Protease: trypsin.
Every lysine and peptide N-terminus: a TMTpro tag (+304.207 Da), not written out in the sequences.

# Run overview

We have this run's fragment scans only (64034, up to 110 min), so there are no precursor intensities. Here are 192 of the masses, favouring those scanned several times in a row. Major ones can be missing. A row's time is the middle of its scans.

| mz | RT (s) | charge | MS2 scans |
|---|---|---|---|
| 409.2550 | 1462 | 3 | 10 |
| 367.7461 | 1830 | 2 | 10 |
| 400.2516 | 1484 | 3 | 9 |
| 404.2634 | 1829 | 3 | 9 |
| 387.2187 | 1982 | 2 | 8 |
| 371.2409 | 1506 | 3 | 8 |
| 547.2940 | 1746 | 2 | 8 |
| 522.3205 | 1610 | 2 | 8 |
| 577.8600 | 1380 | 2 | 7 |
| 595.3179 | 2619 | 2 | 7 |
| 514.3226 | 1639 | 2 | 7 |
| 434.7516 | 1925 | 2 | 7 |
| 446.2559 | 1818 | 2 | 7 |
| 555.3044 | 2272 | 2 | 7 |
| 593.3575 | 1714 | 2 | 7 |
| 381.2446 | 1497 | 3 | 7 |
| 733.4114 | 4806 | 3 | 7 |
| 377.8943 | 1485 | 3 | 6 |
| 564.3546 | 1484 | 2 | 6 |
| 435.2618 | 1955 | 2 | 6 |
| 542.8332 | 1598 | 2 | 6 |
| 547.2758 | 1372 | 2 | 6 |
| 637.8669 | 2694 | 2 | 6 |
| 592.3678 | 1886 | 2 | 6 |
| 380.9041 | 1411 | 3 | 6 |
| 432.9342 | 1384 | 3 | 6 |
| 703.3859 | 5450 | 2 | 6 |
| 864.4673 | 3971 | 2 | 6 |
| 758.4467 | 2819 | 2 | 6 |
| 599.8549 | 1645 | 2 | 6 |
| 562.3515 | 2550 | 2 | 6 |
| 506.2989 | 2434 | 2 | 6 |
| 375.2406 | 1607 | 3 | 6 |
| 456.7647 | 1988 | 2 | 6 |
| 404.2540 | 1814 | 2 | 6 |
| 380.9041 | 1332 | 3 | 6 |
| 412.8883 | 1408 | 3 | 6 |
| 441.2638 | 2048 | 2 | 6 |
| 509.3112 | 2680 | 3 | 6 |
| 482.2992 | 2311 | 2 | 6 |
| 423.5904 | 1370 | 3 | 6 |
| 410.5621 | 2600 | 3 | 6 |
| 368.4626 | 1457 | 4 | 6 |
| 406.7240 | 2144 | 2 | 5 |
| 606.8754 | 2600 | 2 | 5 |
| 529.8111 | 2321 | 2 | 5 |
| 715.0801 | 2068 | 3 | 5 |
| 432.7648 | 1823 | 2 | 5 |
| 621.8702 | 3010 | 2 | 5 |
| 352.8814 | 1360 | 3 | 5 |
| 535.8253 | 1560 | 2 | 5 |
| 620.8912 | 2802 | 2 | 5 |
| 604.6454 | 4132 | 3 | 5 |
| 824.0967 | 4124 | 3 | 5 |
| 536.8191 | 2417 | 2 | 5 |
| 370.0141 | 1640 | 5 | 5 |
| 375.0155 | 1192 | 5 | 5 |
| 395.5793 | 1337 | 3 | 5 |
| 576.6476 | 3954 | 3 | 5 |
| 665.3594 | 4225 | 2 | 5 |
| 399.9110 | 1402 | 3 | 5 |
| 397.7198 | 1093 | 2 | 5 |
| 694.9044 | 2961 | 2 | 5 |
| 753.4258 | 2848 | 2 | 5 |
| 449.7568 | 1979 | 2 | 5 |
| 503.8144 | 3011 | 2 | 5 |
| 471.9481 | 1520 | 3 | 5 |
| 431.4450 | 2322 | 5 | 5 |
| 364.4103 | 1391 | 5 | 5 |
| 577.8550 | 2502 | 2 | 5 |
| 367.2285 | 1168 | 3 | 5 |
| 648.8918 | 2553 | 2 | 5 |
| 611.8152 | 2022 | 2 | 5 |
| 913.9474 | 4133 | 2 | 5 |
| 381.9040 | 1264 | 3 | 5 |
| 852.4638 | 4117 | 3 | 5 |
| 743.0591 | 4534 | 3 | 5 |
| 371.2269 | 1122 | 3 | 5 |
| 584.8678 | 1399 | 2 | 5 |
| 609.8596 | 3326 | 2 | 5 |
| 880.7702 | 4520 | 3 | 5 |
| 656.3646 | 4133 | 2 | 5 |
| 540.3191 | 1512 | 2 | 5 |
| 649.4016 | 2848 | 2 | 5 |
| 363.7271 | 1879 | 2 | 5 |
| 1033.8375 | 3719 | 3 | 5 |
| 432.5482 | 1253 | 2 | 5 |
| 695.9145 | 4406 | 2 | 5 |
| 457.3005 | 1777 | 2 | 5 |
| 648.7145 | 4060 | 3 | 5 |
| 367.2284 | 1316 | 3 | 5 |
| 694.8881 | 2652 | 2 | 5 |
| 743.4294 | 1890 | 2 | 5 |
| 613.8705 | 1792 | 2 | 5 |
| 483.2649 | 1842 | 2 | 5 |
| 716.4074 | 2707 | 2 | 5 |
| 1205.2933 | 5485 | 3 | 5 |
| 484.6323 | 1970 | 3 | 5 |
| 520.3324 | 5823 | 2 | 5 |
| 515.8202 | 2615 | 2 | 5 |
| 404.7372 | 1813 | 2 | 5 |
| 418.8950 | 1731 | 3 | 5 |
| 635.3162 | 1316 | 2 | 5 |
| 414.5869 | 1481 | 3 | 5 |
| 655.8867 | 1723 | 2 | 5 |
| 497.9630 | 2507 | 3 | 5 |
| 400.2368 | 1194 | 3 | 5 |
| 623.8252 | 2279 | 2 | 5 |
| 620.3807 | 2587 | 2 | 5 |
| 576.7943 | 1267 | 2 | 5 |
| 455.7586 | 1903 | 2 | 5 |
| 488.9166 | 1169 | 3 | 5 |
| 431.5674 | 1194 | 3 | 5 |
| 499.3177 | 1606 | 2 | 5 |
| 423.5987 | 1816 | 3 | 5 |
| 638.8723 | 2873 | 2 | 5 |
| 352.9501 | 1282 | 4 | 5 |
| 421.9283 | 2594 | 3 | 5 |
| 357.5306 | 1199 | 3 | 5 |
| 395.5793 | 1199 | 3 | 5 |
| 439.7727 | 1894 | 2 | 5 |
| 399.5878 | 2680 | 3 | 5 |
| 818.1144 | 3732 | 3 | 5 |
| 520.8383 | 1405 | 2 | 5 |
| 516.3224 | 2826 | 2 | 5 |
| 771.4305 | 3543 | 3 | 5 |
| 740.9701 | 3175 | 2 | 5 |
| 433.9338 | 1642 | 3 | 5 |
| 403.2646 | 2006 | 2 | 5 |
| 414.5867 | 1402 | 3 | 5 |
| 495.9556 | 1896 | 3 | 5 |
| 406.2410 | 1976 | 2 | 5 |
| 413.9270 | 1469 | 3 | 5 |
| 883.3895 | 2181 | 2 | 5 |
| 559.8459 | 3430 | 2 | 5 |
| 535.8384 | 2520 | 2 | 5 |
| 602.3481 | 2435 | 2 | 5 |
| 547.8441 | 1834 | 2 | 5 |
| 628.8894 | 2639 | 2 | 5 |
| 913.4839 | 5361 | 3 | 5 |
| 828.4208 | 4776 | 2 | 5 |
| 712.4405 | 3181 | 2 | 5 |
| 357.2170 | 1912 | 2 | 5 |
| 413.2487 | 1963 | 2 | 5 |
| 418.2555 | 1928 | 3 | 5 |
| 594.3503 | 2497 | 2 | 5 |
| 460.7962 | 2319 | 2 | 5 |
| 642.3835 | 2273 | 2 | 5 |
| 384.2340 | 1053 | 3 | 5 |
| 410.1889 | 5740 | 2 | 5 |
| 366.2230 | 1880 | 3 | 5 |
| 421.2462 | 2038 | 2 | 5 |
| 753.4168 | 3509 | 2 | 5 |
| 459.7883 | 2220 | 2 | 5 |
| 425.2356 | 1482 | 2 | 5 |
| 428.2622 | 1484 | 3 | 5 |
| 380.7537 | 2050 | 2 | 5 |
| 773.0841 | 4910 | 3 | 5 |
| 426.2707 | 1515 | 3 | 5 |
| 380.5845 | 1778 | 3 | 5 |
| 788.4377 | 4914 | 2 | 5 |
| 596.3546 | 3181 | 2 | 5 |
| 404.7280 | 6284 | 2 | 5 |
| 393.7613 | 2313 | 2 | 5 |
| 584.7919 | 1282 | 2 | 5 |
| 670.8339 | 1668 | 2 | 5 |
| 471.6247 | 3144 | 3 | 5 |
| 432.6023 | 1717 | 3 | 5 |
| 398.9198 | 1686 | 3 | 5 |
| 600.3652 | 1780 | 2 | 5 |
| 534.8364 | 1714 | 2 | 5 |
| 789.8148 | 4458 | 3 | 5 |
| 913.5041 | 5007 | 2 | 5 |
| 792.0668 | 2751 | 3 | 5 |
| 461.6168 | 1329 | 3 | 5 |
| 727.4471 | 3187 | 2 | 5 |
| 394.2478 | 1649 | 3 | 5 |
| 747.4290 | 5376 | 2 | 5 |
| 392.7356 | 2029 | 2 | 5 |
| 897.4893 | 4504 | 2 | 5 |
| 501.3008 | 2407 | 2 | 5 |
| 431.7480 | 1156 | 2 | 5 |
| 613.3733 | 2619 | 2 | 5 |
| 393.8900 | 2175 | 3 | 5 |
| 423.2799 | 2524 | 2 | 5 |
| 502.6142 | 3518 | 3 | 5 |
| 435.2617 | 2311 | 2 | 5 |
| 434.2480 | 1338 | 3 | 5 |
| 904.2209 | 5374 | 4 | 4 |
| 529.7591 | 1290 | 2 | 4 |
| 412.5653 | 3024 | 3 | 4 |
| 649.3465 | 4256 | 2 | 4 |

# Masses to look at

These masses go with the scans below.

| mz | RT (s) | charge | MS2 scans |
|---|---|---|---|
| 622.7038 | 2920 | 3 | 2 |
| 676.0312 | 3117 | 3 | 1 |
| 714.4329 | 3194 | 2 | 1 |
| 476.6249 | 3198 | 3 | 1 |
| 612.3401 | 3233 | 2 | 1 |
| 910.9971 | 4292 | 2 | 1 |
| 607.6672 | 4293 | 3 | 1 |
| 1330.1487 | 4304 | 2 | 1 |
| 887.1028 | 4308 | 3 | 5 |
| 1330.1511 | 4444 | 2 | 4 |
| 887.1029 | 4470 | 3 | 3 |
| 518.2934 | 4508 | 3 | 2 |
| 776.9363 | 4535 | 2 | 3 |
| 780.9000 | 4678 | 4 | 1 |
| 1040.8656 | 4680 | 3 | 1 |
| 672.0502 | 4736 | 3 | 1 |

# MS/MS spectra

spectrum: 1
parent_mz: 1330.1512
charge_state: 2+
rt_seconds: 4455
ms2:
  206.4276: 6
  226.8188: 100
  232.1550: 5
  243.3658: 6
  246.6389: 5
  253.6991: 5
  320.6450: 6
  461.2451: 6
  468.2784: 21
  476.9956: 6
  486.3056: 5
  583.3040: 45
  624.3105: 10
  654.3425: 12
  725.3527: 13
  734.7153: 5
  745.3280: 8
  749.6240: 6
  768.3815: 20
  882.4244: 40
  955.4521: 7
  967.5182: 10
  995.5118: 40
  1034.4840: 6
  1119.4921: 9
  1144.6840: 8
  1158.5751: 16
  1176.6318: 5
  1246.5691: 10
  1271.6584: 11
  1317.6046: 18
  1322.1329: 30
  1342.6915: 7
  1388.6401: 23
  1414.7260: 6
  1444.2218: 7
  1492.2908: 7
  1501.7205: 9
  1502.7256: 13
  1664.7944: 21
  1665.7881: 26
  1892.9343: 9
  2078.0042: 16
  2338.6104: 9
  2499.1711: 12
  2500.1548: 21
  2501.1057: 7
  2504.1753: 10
First choice: YDANNIYLAAQYTQ(+0.98)TYNATR
Match confidence: highly likely
Other possibilities: none
Fragment matches:
- y4, 461.2451
- b1, 468.2784
- b2, 583.3040
- y5, 624.3105
- b3, 654.3425
- y6, 725.3527
- b4, 768.3815
- b5, 882.4244
- y8, 955.4521
- a6, 967.5182
- b6, 995.5118
- b7, 1158.5751
- y10, 1246.5691
- b8, 1271.6584
- y11, 1317.6046
- b9, 1342.6915
- y12, 1388.6401
- y13, 1501.7205
- y13 isotope, 1502.7256
- y14, 1664.7944
- y14 isotope, 1665.7881

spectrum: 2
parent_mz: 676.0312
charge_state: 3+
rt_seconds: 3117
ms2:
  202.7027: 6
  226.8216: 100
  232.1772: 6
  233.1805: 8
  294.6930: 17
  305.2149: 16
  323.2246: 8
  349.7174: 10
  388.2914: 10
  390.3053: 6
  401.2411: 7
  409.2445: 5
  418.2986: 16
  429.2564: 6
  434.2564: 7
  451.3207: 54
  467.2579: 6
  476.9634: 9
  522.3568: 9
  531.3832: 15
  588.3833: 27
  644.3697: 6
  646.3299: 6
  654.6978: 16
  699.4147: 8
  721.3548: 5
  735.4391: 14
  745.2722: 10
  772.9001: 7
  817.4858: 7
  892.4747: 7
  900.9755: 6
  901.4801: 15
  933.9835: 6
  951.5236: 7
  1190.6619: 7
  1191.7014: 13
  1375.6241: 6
First choice: LLGM(+15.99)SEEETQHK
Match confidence: almost certain
Other possibilities: none
Fragment matches:
- y2²⁺, 294.6930
- whole tag, 305.2149
- a1, 390.3053
- y4²⁺, 409.2445
- b1, 418.2986
- y1, 451.3207
- b2, 531.3832
- y2, 588.3833
- y8²⁺, 646.3299
- prec-CH4SO³⁺, 654.6978
- y3-NH3, 699.4147
- b4, 735.4391
- y4, 817.4858
- b6, 951.5236

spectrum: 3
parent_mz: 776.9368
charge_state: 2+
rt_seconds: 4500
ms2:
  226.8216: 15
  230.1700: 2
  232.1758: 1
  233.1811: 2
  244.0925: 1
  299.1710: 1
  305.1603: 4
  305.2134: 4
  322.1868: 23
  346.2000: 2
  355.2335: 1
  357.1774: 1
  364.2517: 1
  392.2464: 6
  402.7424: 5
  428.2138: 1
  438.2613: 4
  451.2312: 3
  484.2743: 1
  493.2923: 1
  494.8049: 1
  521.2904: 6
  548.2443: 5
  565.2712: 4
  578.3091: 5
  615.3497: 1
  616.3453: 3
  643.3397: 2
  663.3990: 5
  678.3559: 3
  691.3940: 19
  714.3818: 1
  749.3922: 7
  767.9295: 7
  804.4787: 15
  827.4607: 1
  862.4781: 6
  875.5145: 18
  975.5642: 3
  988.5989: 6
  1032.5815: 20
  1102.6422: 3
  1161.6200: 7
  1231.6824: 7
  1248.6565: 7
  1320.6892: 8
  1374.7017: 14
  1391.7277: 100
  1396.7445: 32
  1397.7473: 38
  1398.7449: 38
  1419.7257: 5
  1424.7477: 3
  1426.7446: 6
First choice: SEGLIAINEFR
Match confidence: almost certain
Other possibilities: none
Fragment matches:
- int(AIN), 299.1710
- y2-NH3, 305.1603
- whole tag, 305.2134
- y2, 322.1868
- int(GLIA), 355.2335
- int(INE), 357.1774
- a1, 364.2517
- b1, 392.2464
- int(AINE), 428.2138
- y3, 451.2312
- a2, 493.2923
- b2, 521.2904
- y4-NH3, 548.2443
- y4, 565.2712
- b3, 578.3091
- a4, 663.3990
- y5, 678.3559
- b4, 691.3940
- y6, 749.3922
- prec-H2O²⁺, 767.9295
- b5, 804.4787
- y7, 862.4781
- b6, 875.5145
- y8, 975.5642
- b7, 988.5989
- y9, 1032.5815
- b8, 1102.6422
- y10, 1161.6200
- b9, 1231.6824

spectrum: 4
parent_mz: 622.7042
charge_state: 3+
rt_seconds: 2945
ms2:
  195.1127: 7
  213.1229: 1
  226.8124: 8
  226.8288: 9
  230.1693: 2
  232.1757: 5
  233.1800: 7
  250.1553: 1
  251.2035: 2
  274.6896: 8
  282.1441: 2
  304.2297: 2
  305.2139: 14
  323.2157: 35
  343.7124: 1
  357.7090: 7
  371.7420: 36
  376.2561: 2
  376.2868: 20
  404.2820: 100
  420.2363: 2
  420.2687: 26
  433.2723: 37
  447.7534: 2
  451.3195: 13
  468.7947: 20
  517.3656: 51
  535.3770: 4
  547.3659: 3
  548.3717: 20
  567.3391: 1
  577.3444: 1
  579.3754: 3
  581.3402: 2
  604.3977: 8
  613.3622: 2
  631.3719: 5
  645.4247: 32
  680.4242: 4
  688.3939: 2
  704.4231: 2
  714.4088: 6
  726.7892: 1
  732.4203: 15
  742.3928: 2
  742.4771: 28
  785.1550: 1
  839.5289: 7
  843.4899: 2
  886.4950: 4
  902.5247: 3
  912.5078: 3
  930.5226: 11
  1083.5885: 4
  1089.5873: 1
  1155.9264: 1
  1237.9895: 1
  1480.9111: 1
First choice: QPTTPTPPPPPK
Match confidence: almost certain
Other possibilities: none
Fragment matches:
- int(PP), 195.1127
- y2²⁺, 274.6896
- whole tag, 305.2139
- y3²⁺, 323.2157
- y4²⁺, 371.7420
- y5²⁺, 420.2687
- b1, 433.2723
- y1, 451.3195
- y6²⁺, 468.7947
- y2, 548.3717
- b3-H2O, 613.3622
- b3, 631.3719
- y3, 645.4247
- a4, 704.4231
- b4-H2O, 714.4088
- b4, 732.4203
- y4, 742.4771
- y5, 839.5289
- a6, 902.5247
- b6-H2O, 912.5078
- b6, 930.5226

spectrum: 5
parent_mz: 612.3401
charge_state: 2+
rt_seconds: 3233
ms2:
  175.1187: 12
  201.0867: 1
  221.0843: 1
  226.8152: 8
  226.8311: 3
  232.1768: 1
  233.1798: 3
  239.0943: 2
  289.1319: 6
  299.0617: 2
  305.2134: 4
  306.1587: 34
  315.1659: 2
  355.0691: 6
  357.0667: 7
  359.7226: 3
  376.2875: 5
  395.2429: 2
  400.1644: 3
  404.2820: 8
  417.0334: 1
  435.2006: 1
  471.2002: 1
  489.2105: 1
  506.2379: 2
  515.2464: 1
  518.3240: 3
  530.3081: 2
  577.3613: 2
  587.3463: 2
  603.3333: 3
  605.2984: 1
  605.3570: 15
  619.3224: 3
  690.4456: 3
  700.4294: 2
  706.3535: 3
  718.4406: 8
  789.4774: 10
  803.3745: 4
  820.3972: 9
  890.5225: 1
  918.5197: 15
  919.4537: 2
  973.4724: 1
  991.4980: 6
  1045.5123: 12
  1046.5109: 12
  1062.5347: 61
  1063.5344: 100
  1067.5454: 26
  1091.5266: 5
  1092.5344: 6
First choice: VNSIAEMR
Match confidence: almost certain
Other possibilities: none
Fragment matches:
- y1, 175.1187
- y2-NH3, 289.1319
- whole tag, 305.2134
- y2, 306.1587
- int(NSI), 315.1659
- a1, 376.2875
- b1, 404.2820
- y3, 435.2006
- y4-NH3, 489.2105
- y4, 506.2379
- b2, 518.3240
- a3, 577.3613
- b3-H2O, 587.3463
- prec-H2O²⁺, 603.3333
- b3, 605.3570
- y5, 619.3224
- a4, 690.4456
- b4-H2O, 700.4294
- y6, 706.3535
- b4, 718.4406
- b5, 789.4774
- y7-NH3, 803.3745
- y7, 820.3972
- a6, 890.5225
- b6, 918.5197

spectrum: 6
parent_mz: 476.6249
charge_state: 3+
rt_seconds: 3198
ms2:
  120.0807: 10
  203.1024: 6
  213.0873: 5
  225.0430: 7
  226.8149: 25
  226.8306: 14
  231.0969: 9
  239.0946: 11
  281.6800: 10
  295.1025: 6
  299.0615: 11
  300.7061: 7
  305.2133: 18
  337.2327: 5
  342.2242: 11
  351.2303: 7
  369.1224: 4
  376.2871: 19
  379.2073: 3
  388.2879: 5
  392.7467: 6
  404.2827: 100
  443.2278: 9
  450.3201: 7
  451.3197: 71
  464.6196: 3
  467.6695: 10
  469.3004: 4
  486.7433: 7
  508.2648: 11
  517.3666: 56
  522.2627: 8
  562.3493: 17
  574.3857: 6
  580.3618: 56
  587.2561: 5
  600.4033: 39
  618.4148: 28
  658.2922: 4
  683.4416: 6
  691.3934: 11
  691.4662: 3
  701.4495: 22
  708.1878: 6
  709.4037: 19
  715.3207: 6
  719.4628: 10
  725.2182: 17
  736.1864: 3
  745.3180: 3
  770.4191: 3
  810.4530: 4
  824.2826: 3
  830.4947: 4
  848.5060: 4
First choice: VLTTEEK
Match confidence: almost certain
Other possibilities: none
Fragment matches:
- int(TT), 203.1024
- int(TE-H2O), 213.0873
- int(TE), 231.0969
- y2-H2O²⁺, 281.6800
- whole tag, 305.2133
- a1, 376.2871
- b1, 404.2827
- y1, 451.3197
- b2, 517.3666
- y2-H2O, 562.3493
- y2, 580.3618
- b3-H2O, 600.4033
- b3, 618.4148
- y3-H2O, 691.3934
- a4, 691.4662
- b4-H2O, 701.4495
- y3, 709.4037
- b4, 719.4628
- y4, 810.4530
- b5-H2O, 830.4947
- b5, 848.5060

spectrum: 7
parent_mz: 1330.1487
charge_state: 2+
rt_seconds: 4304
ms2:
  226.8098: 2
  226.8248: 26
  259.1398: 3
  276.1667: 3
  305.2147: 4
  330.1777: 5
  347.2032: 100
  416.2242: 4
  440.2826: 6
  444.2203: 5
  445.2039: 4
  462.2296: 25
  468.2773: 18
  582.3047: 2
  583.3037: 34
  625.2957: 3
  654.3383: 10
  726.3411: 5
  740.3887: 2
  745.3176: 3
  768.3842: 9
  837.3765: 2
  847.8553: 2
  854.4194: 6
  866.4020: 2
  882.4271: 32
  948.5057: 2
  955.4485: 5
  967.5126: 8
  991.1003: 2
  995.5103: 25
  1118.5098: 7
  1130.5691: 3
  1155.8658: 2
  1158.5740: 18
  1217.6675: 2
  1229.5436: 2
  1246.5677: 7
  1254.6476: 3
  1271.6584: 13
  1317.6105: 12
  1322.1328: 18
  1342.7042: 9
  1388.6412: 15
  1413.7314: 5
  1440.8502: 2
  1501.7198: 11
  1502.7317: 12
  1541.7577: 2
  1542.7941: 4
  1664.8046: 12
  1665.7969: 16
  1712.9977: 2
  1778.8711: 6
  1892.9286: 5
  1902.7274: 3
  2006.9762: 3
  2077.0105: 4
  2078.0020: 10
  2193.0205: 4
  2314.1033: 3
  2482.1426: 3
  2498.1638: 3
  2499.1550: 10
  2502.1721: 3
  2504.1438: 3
The same precursor as scan 1, but 3 min earlier. A modification may sit on another residue here, which would move the fragments between the two sites. The peaks in common include scan 1's b8, b9, y8, y10, y11, y12, y13 and y14.
First choice: YDANNIYLAAQYTQTYN(+0.98)ATR
Match confidence: almost certain
Other possibilities: none
Fragment matches:
- y2-NH3, 259.1398
- y2, 276.1667
- whole tag, 305.2147
- y3-NH3, 330.1777
- y3, 347.2032
- a1, 440.2826
- y4-H2O, 444.2203
- y4-NH3, 445.2039
- y4, 462.2296
- b1, 468.2773
- b2, 583.3037
- y5, 625.2957
- b3, 654.3383
- y6, 726.3411
- a4, 740.3887
- b4, 768.3842
- y7-NH3, 837.3765
- b5, 882.4271
- y8, 955.4485
- a6, 967.5126
- b6, 995.5103
- y9, 1118.5098
- b7, 1158.5740
- y10-NH3, 1229.5436
- y10, 1246.5677
- b8, 1271.6584
- y11, 1317.6105
- b9, 1342.7042
- y12, 1388.6412
- b10, 1413.7314
- y13, 1501.7198
- y13 isotope, 1502.7317
- y14, 1664.8046
- y14 isotope, 1665.7969
- y18, 2077.0105

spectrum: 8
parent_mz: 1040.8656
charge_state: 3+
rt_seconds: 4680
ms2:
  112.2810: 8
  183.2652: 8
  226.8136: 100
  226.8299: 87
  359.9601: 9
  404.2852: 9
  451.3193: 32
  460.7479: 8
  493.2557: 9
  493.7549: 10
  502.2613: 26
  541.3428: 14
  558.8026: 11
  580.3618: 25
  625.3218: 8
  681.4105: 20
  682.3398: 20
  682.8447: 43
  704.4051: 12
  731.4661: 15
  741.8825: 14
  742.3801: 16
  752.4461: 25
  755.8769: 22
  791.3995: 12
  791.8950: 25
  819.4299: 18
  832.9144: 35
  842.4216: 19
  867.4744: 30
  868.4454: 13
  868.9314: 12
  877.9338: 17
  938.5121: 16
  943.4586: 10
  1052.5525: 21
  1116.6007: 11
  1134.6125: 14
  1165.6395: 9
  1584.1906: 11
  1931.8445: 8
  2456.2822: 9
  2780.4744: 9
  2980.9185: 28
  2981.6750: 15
First choice: VHYDTTLN(+0.98)GGFATAMALNADATEK
Match confidence: almost certain
Other possibilities: none
Fragment matches:
- b1, 404.2852
- y1, 451.3193
- b5²⁺, 460.7479
- b6-H2O²⁺, 502.2613
- b2, 541.3428
- b7-H2O²⁺, 558.8026
- y2, 580.3618
- b8²⁺, 625.3218
- y3, 681.4105
- b10²⁺, 682.3398
- b3, 704.4051
- y4, 752.4461
- b11²⁺, 755.8769
- b12²⁺, 791.3995
- b4, 819.4299
- b13-H2O²⁺, 832.9144
- y5, 867.4744
- b14-NH3²⁺, 868.9314
- y6, 938.5121
- y7, 1052.5525
- b7-H2O, 1116.6007
- b7, 1134.6125
- y8, 1165.6395

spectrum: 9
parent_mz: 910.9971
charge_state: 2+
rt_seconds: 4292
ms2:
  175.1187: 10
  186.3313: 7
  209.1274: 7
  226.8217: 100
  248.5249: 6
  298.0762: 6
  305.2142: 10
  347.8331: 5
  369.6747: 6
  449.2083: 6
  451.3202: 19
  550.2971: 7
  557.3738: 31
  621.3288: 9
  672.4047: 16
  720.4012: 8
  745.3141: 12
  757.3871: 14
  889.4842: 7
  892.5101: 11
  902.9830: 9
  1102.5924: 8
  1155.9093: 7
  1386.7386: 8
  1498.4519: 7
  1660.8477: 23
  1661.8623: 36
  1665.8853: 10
First choice: MNAVTVNDDGLVLR
Match confidence: highly likely
Other possibilities: none
Fragment matches:
- y1, 175.1187
- whole tag, 305.2142
- b2, 550.2971
- y5, 557.3738
- b3, 621.3288
- y6, 672.4047
- b4, 720.4012

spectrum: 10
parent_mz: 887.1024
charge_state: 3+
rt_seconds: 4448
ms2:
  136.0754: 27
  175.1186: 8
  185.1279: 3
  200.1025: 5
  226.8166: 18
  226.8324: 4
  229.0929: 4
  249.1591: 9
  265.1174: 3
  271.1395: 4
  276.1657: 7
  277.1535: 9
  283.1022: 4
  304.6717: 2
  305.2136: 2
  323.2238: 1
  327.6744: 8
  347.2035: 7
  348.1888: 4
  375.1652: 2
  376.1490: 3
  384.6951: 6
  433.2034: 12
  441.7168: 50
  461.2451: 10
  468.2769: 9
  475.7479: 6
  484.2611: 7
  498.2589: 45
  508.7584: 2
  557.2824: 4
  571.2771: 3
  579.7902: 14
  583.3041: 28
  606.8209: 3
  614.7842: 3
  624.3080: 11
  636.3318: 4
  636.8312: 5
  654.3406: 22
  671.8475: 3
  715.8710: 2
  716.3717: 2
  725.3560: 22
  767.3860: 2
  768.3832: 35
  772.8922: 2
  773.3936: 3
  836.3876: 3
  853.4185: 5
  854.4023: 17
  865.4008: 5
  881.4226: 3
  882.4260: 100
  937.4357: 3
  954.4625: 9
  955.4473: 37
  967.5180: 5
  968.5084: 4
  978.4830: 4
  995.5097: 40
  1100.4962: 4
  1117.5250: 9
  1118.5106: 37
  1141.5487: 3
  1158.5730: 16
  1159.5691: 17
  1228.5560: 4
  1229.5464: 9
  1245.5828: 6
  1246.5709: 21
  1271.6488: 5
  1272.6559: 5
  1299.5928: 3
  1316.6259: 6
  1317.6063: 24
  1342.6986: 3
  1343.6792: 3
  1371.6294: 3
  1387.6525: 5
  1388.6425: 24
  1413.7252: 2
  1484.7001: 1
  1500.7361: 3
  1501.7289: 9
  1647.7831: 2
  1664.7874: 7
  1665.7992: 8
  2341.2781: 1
The same neutral mass as scan 1, at another charge and at about the same time. The peaks in common include that scan's y5, y6, y8, y10, y11, y12, y13 and y14.
First choice: YDANNIYLAAQYTQ(+0.98)TYNATR
Match confidence: highly likely
Other possibilities: YDANNIYLAAQ(+0.98)YTQTYNATR (less likely)
Fragment matches (first sequence):
- Imm-Y, 136.0754
- y1, 175.1186
- int(LA), 185.1279
- int(AQ), 200.1025
- int(NN), 229.0929
- int(IY-CO), 249.1591
- int(YT), 265.1174
- int(AAQ), 271.1395
- y2, 276.1657
- int(IY), 277.1535
- whole tag, 305.2136
- y3, 347.2035
- int(YLA), 348.1888
- y4, 461.2451
- b1, 468.2769
- b2, 583.3041
- y10-H2O²⁺, 614.7842
- y5, 624.3080
- b3-H2O, 636.3318
- b3, 654.3406
- y6, 725.3560
- b4, 768.3832
- y7-H2O, 836.3876
- y7, 854.4023
- b5-NH3, 865.4008
- prec-NH3³⁺, 881.4226
- b5, 882.4260
- y8-H2O, 937.4357
- y8, 955.4473
- a6, 967.5180
- b6-NH3, 978.4830
- b6, 995.5097
- y9-H2O, 1100.4962
- y9, 1118.5106
- b7-NH3, 1141.5487
- b7, 1158.5730
- b7 isotope, 1159.5691
- y10-H2O, 1228.5560
- y10-NH3, 1229.5464
- y10, 1246.5709
- b8, 1271.6488
- b8 isotope, 1272.6559
- y11-H2O, 1299.5928
- y11, 1317.6063
- b9, 1342.6986
- y12, 1388.6425
- b10, 1413.7252
- y13-NH3, 1484.7001
- y13, 1501.7289
- y14, 1664.7874
- y14 isotope, 1665.7992

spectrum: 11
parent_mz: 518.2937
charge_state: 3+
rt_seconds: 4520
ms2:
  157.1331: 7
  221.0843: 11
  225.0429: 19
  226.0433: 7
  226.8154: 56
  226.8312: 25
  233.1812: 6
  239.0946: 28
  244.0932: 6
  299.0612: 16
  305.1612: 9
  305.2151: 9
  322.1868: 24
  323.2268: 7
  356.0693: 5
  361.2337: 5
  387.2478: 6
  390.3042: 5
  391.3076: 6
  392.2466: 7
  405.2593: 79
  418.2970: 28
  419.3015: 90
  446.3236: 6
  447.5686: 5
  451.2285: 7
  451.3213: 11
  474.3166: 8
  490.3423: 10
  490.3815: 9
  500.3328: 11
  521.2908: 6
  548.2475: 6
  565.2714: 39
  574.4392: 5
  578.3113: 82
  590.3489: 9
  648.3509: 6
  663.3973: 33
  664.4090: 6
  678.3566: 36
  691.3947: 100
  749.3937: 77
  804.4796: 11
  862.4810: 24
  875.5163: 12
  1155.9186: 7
Same neutral mass as scan 3, at another charge and at about the same time. The peaks in common include scan 3's b5, b6, y2, y3, y4, y5, y6 and y7.
First choice: SEGLIAINEFR
Match confidence: almost certain
Other possibilities: none
Fragment matches:
- int(NE), 244.0932
- y2-NH3, 305.1612
- whole tag, 305.2151
- y2, 322.1868
- b1, 392.2466
- y3, 451.2285
- b2, 521.2908
- y4-NH3, 548.2475
- y4, 565.2714
- b3, 578.3113
- a4, 663.3973
- y5, 678.3566
- b4, 691.3947
- y6, 749.3937
- b5, 804.4796
- y7, 862.4810
- b6, 875.5163

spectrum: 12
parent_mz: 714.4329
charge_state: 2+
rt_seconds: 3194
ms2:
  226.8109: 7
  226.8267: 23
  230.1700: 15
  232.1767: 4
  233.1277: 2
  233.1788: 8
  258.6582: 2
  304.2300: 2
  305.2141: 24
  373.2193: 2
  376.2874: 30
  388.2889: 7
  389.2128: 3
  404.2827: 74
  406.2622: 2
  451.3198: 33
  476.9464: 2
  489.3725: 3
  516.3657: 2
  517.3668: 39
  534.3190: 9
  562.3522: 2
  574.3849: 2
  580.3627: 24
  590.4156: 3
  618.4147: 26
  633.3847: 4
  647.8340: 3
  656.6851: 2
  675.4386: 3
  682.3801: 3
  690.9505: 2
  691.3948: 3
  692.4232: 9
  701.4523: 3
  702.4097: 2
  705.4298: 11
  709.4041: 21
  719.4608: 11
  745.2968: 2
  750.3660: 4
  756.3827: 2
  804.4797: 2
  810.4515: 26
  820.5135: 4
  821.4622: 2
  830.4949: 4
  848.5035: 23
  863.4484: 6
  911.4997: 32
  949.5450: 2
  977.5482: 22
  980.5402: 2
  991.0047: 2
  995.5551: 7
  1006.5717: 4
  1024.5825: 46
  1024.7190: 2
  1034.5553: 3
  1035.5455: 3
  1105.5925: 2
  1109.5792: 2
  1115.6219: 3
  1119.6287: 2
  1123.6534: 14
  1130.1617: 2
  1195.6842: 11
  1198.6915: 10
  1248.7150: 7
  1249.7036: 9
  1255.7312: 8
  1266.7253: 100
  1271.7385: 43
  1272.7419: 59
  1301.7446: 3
Same neutral mass as scan 6, in a different charge state and at about the same time. Shared peaks include that scan's b2, b3, b4, b5, y1, y2, y3 and y4.
First choice: VLTTEEK
Match confidence: almost certain
Other possibilities: none
Fragment matches:
- whole tag, 305.2141
- a1, 376.2874
- b1, 404.2827
- y1, 451.3198
- a2, 489.3725
- b2, 517.3668
- y2-H2O, 562.3522
- y2, 580.3627
- a3, 590.4156
- b3, 618.4147
- y3-H2O, 691.3948
- b4-H2O, 701.4523
- prec-H2O²⁺, 705.4298
- y3, 709.4041
- b4, 719.4608
- y4, 810.4515
- a5, 820.5135
- b5-H2O, 830.4949
- b5, 848.5035
- y5, 911.4997
- b6, 977.5482
- y6-H2O, 1006.5717
- y6, 1024.5825

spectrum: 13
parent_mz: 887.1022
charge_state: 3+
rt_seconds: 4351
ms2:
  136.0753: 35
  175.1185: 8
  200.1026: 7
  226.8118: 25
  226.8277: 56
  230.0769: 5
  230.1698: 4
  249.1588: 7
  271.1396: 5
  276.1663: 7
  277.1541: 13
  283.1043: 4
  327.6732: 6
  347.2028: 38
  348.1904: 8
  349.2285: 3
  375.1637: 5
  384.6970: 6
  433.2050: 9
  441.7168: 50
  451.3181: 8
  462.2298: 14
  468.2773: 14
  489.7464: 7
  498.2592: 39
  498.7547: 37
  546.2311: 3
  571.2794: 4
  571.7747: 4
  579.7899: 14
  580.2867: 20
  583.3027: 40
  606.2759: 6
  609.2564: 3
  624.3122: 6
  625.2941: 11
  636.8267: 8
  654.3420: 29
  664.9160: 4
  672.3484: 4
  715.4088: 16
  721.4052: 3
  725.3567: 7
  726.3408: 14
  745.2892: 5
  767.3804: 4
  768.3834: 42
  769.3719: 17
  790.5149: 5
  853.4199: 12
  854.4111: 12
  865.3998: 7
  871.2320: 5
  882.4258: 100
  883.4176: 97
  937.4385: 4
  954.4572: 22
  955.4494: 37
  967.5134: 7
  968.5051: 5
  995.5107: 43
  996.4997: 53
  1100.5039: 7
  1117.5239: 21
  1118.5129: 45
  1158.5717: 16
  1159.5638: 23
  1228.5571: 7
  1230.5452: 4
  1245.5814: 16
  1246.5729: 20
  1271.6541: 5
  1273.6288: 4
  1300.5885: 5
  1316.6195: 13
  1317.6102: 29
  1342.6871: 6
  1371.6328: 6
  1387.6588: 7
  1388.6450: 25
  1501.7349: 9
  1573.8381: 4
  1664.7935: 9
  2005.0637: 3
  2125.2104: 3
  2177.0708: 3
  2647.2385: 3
The same precursor as scan 10, but 2 min earlier. A modification may sit on another residue here, which would move the fragments between the two sites. The peaks in common include that scan's y3, y8, y9, y10, y11, y12, y13 and y14.
First choice: YDANNIYLAAQYTQTYN(+0.98)ATR
Match confidence: almost certain
Other possibilities: none
Fragment matches:
- Imm-Y, 136.0753
- y1, 175.1185
- int(AQ), 200.1026
- int(IY-CO), 249.1588
- int(AAQ), 271.1396
- y2, 276.1663
- int(IY), 277.1541
- y3, 347.2028
- int(YLA), 348.1904
- y4, 462.2298
- b1, 468.2773
- b2, 583.3027
- y5, 625.2941
- b3, 654.3420
- y6, 726.3408
- b4, 768.3834
- b5-NH3, 865.3998
- b5, 882.4258
- y8-H2O, 937.4385
- y8, 955.4494
- a6, 967.5134
- b6, 995.5107
- y9-H2O, 1100.5039
- y9, 1118.5129
- b7, 1158.5717
- y10-H2O, 1228.5571
- y10, 1246.5729
- b8, 1271.6541
- y11-NH3, 1300.5885
- y11, 1317.6102
- b9, 1342.6871
- y12-NH3, 1371.6328
- y12, 1388.6450
- y13, 1501.7349
- y14, 1664.7935

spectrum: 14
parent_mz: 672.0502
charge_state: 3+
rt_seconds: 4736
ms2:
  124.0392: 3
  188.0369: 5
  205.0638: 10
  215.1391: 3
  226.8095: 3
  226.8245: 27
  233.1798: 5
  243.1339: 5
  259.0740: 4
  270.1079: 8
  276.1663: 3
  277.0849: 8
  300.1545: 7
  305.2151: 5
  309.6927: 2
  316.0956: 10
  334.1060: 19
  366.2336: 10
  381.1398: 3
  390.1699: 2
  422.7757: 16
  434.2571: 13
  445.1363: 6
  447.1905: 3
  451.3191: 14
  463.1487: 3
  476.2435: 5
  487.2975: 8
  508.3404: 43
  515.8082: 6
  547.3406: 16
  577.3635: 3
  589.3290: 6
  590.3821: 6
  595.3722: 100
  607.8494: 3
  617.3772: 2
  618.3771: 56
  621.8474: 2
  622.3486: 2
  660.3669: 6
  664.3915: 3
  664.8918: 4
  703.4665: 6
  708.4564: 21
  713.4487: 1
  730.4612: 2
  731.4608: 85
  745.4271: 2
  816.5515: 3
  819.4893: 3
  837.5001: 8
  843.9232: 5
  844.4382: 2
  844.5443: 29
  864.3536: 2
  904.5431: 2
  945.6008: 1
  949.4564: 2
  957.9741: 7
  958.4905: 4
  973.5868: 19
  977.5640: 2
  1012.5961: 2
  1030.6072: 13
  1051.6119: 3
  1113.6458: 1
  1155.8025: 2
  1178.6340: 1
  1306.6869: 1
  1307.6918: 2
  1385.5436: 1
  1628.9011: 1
First choice: ELALLEGM(+15.99)EISGK
Match confidence: almost certain
Other possibilities: none
Fragment matches:
- int(GM(+15.99)), 205.0638
- int(LE-CO), 215.1391
- int(LE), 243.1339
- int(M(+15.99)E-H2O), 259.0740
- int(M(+15.99)E), 277.0849
- int(LEG), 300.1545
- whole tag, 305.2151
- int(EGM(+15.99)-H2O), 316.0956
- int(EGM(+15.99)), 334.1060
- int(M(+15.99)EI), 390.1699
- b1, 434.2571
- int(LEGM(+15.99)), 447.1905
- y1, 451.3191
- int(EGM(+15.99)E), 463.1487
- y2, 508.3404
- b2, 547.3406
- y3-H2O, 577.3635
- a3, 590.3821
- y3, 595.3722
- b3, 618.3771
- a4, 703.4665
- y4, 708.4564
- b4-H2O, 713.4487
- b4, 731.4608
- a5, 816.5515
- y5-H2O, 819.4893
- y5, 837.5001
- b5, 844.5443
- b6, 973.5868
- b7-H2O, 1012.5961
- b7, 1030.6072
- b8-CH4SO, 1113.6458
- b9, 1306.6869
- b9 isotope, 1307.6918
Likely interfering peptide: IATVTNFPHGNDDIDIALAETR, charge 4, m/z 672.60; its peaks: y2 276.1663, y4 476.2435, y5 589.3290, y6 660.3669, b6 904.5431, b7 1051.6119

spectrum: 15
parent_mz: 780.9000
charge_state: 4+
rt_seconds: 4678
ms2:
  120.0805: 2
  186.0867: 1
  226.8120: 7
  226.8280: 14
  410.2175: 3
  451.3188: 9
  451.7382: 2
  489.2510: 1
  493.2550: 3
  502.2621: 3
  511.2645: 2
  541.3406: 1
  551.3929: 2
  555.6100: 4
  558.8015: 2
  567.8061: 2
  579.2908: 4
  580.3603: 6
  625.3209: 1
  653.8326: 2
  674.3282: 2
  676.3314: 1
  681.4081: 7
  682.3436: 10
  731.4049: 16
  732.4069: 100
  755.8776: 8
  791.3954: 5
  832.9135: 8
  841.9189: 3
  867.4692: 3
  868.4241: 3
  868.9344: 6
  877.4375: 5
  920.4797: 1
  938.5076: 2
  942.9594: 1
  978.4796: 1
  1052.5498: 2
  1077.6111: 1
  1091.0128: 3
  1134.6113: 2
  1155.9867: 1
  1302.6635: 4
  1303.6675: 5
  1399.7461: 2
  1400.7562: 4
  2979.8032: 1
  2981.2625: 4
Same neutral mass as scan 8, at another charge and at about the same time. Shared peaks include that scan's b11²⁺, b12²⁺, y1, y2, y3, y5, y6 and y7.
First choice: VHYDTTLN(+0.98)GGFATAMALNADATEK
Match confidence: almost certain
Other possibilities: none
Fragment matches:
- Imm-F, 120.0805
- b4²⁺, 410.2175
- y1, 451.3188
- b5-H2O²⁺, 451.7382
- b6-H2O²⁺, 502.2621
- b6²⁺, 511.2645
- b2, 541.3406
- b7-H2O²⁺, 558.8015
- b7²⁺, 567.8061
- y2, 580.3603
- b8²⁺, 625.3209
- b9²⁺, 653.8326
- y3, 681.4081
- b10²⁺, 682.3436
- b11²⁺, 755.8776
- b12²⁺, 791.3954
- b13-H2O²⁺, 832.9135
- b13²⁺, 841.9189
- y5, 867.4692
- b14-H2O²⁺, 868.4241
- b14²⁺, 877.4375
- b5, 920.4797
- y6, 938.5076
- b15²⁺, 942.9594
- b16²⁺, 978.4796
- y7, 1052.5498
- b7, 1134.6113

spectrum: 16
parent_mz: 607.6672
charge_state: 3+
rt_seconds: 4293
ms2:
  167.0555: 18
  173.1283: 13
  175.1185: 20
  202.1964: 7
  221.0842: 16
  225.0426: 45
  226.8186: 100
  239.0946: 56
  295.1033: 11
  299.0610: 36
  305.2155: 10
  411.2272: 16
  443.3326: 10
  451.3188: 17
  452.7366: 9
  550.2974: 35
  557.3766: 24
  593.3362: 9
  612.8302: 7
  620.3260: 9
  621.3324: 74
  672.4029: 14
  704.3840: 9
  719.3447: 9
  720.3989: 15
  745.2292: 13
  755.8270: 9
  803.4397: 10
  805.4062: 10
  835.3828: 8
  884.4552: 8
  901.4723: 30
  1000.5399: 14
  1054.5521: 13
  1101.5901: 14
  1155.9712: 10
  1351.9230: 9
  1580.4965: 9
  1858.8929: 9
The same neutral mass as scan 9, in a different charge state and at about the same time. Shared peaks include scan 9's b2, b3, b4, y1, y5 and y6.
First choice: MNAVTVNDDGLVLR
Match confidence: almost certain
Other possibilities: none
Fragment matches:
- y1, 175.1185
- whole tag, 305.2155
- b2, 550.2974
- y5, 557.3766
- a3, 593.3362
- b3, 621.3324
- y6, 672.4029
- b4, 720.3989
- b5-H2O, 803.4397
- y8, 901.4723
- y9, 1000.5399
- y10, 1101.5901

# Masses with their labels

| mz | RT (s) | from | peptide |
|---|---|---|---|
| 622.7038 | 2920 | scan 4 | QPTTPTPPPPPK |
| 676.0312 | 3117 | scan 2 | LLGM(+15.99)SEEETQHK |
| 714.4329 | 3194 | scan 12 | VLTTEEK |
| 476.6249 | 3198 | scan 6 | VLTTEEK |
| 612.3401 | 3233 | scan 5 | VNSIAEMR |
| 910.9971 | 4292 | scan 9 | MNAVTVNDDGLVLR |
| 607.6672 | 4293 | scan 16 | MNAVTVNDDGLVLR |
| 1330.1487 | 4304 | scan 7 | YDANNIYLAAQYTQTYN(+0.98)ATR |
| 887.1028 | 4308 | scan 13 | YDANNIYLAAQYTQTYN(+0.98)ATR |
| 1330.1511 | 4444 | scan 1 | YDANNIYLAAQYTQ(+0.98)TYNATR |
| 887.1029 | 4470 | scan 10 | YDANNIYLAAQYTQ(+0.98)TYNATR (site uncertain) |
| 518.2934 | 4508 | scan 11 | SEGLIAINEFR |
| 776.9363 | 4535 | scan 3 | SEGLIAINEFR |
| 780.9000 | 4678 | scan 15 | VHYDTTLN(+0.98)GGFATAMALNADATEK |
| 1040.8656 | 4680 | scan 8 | VHYDTTLN(+0.98)GGFATAMALNADATEK |
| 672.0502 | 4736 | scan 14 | ELALLEGM(+15.99)EISGK |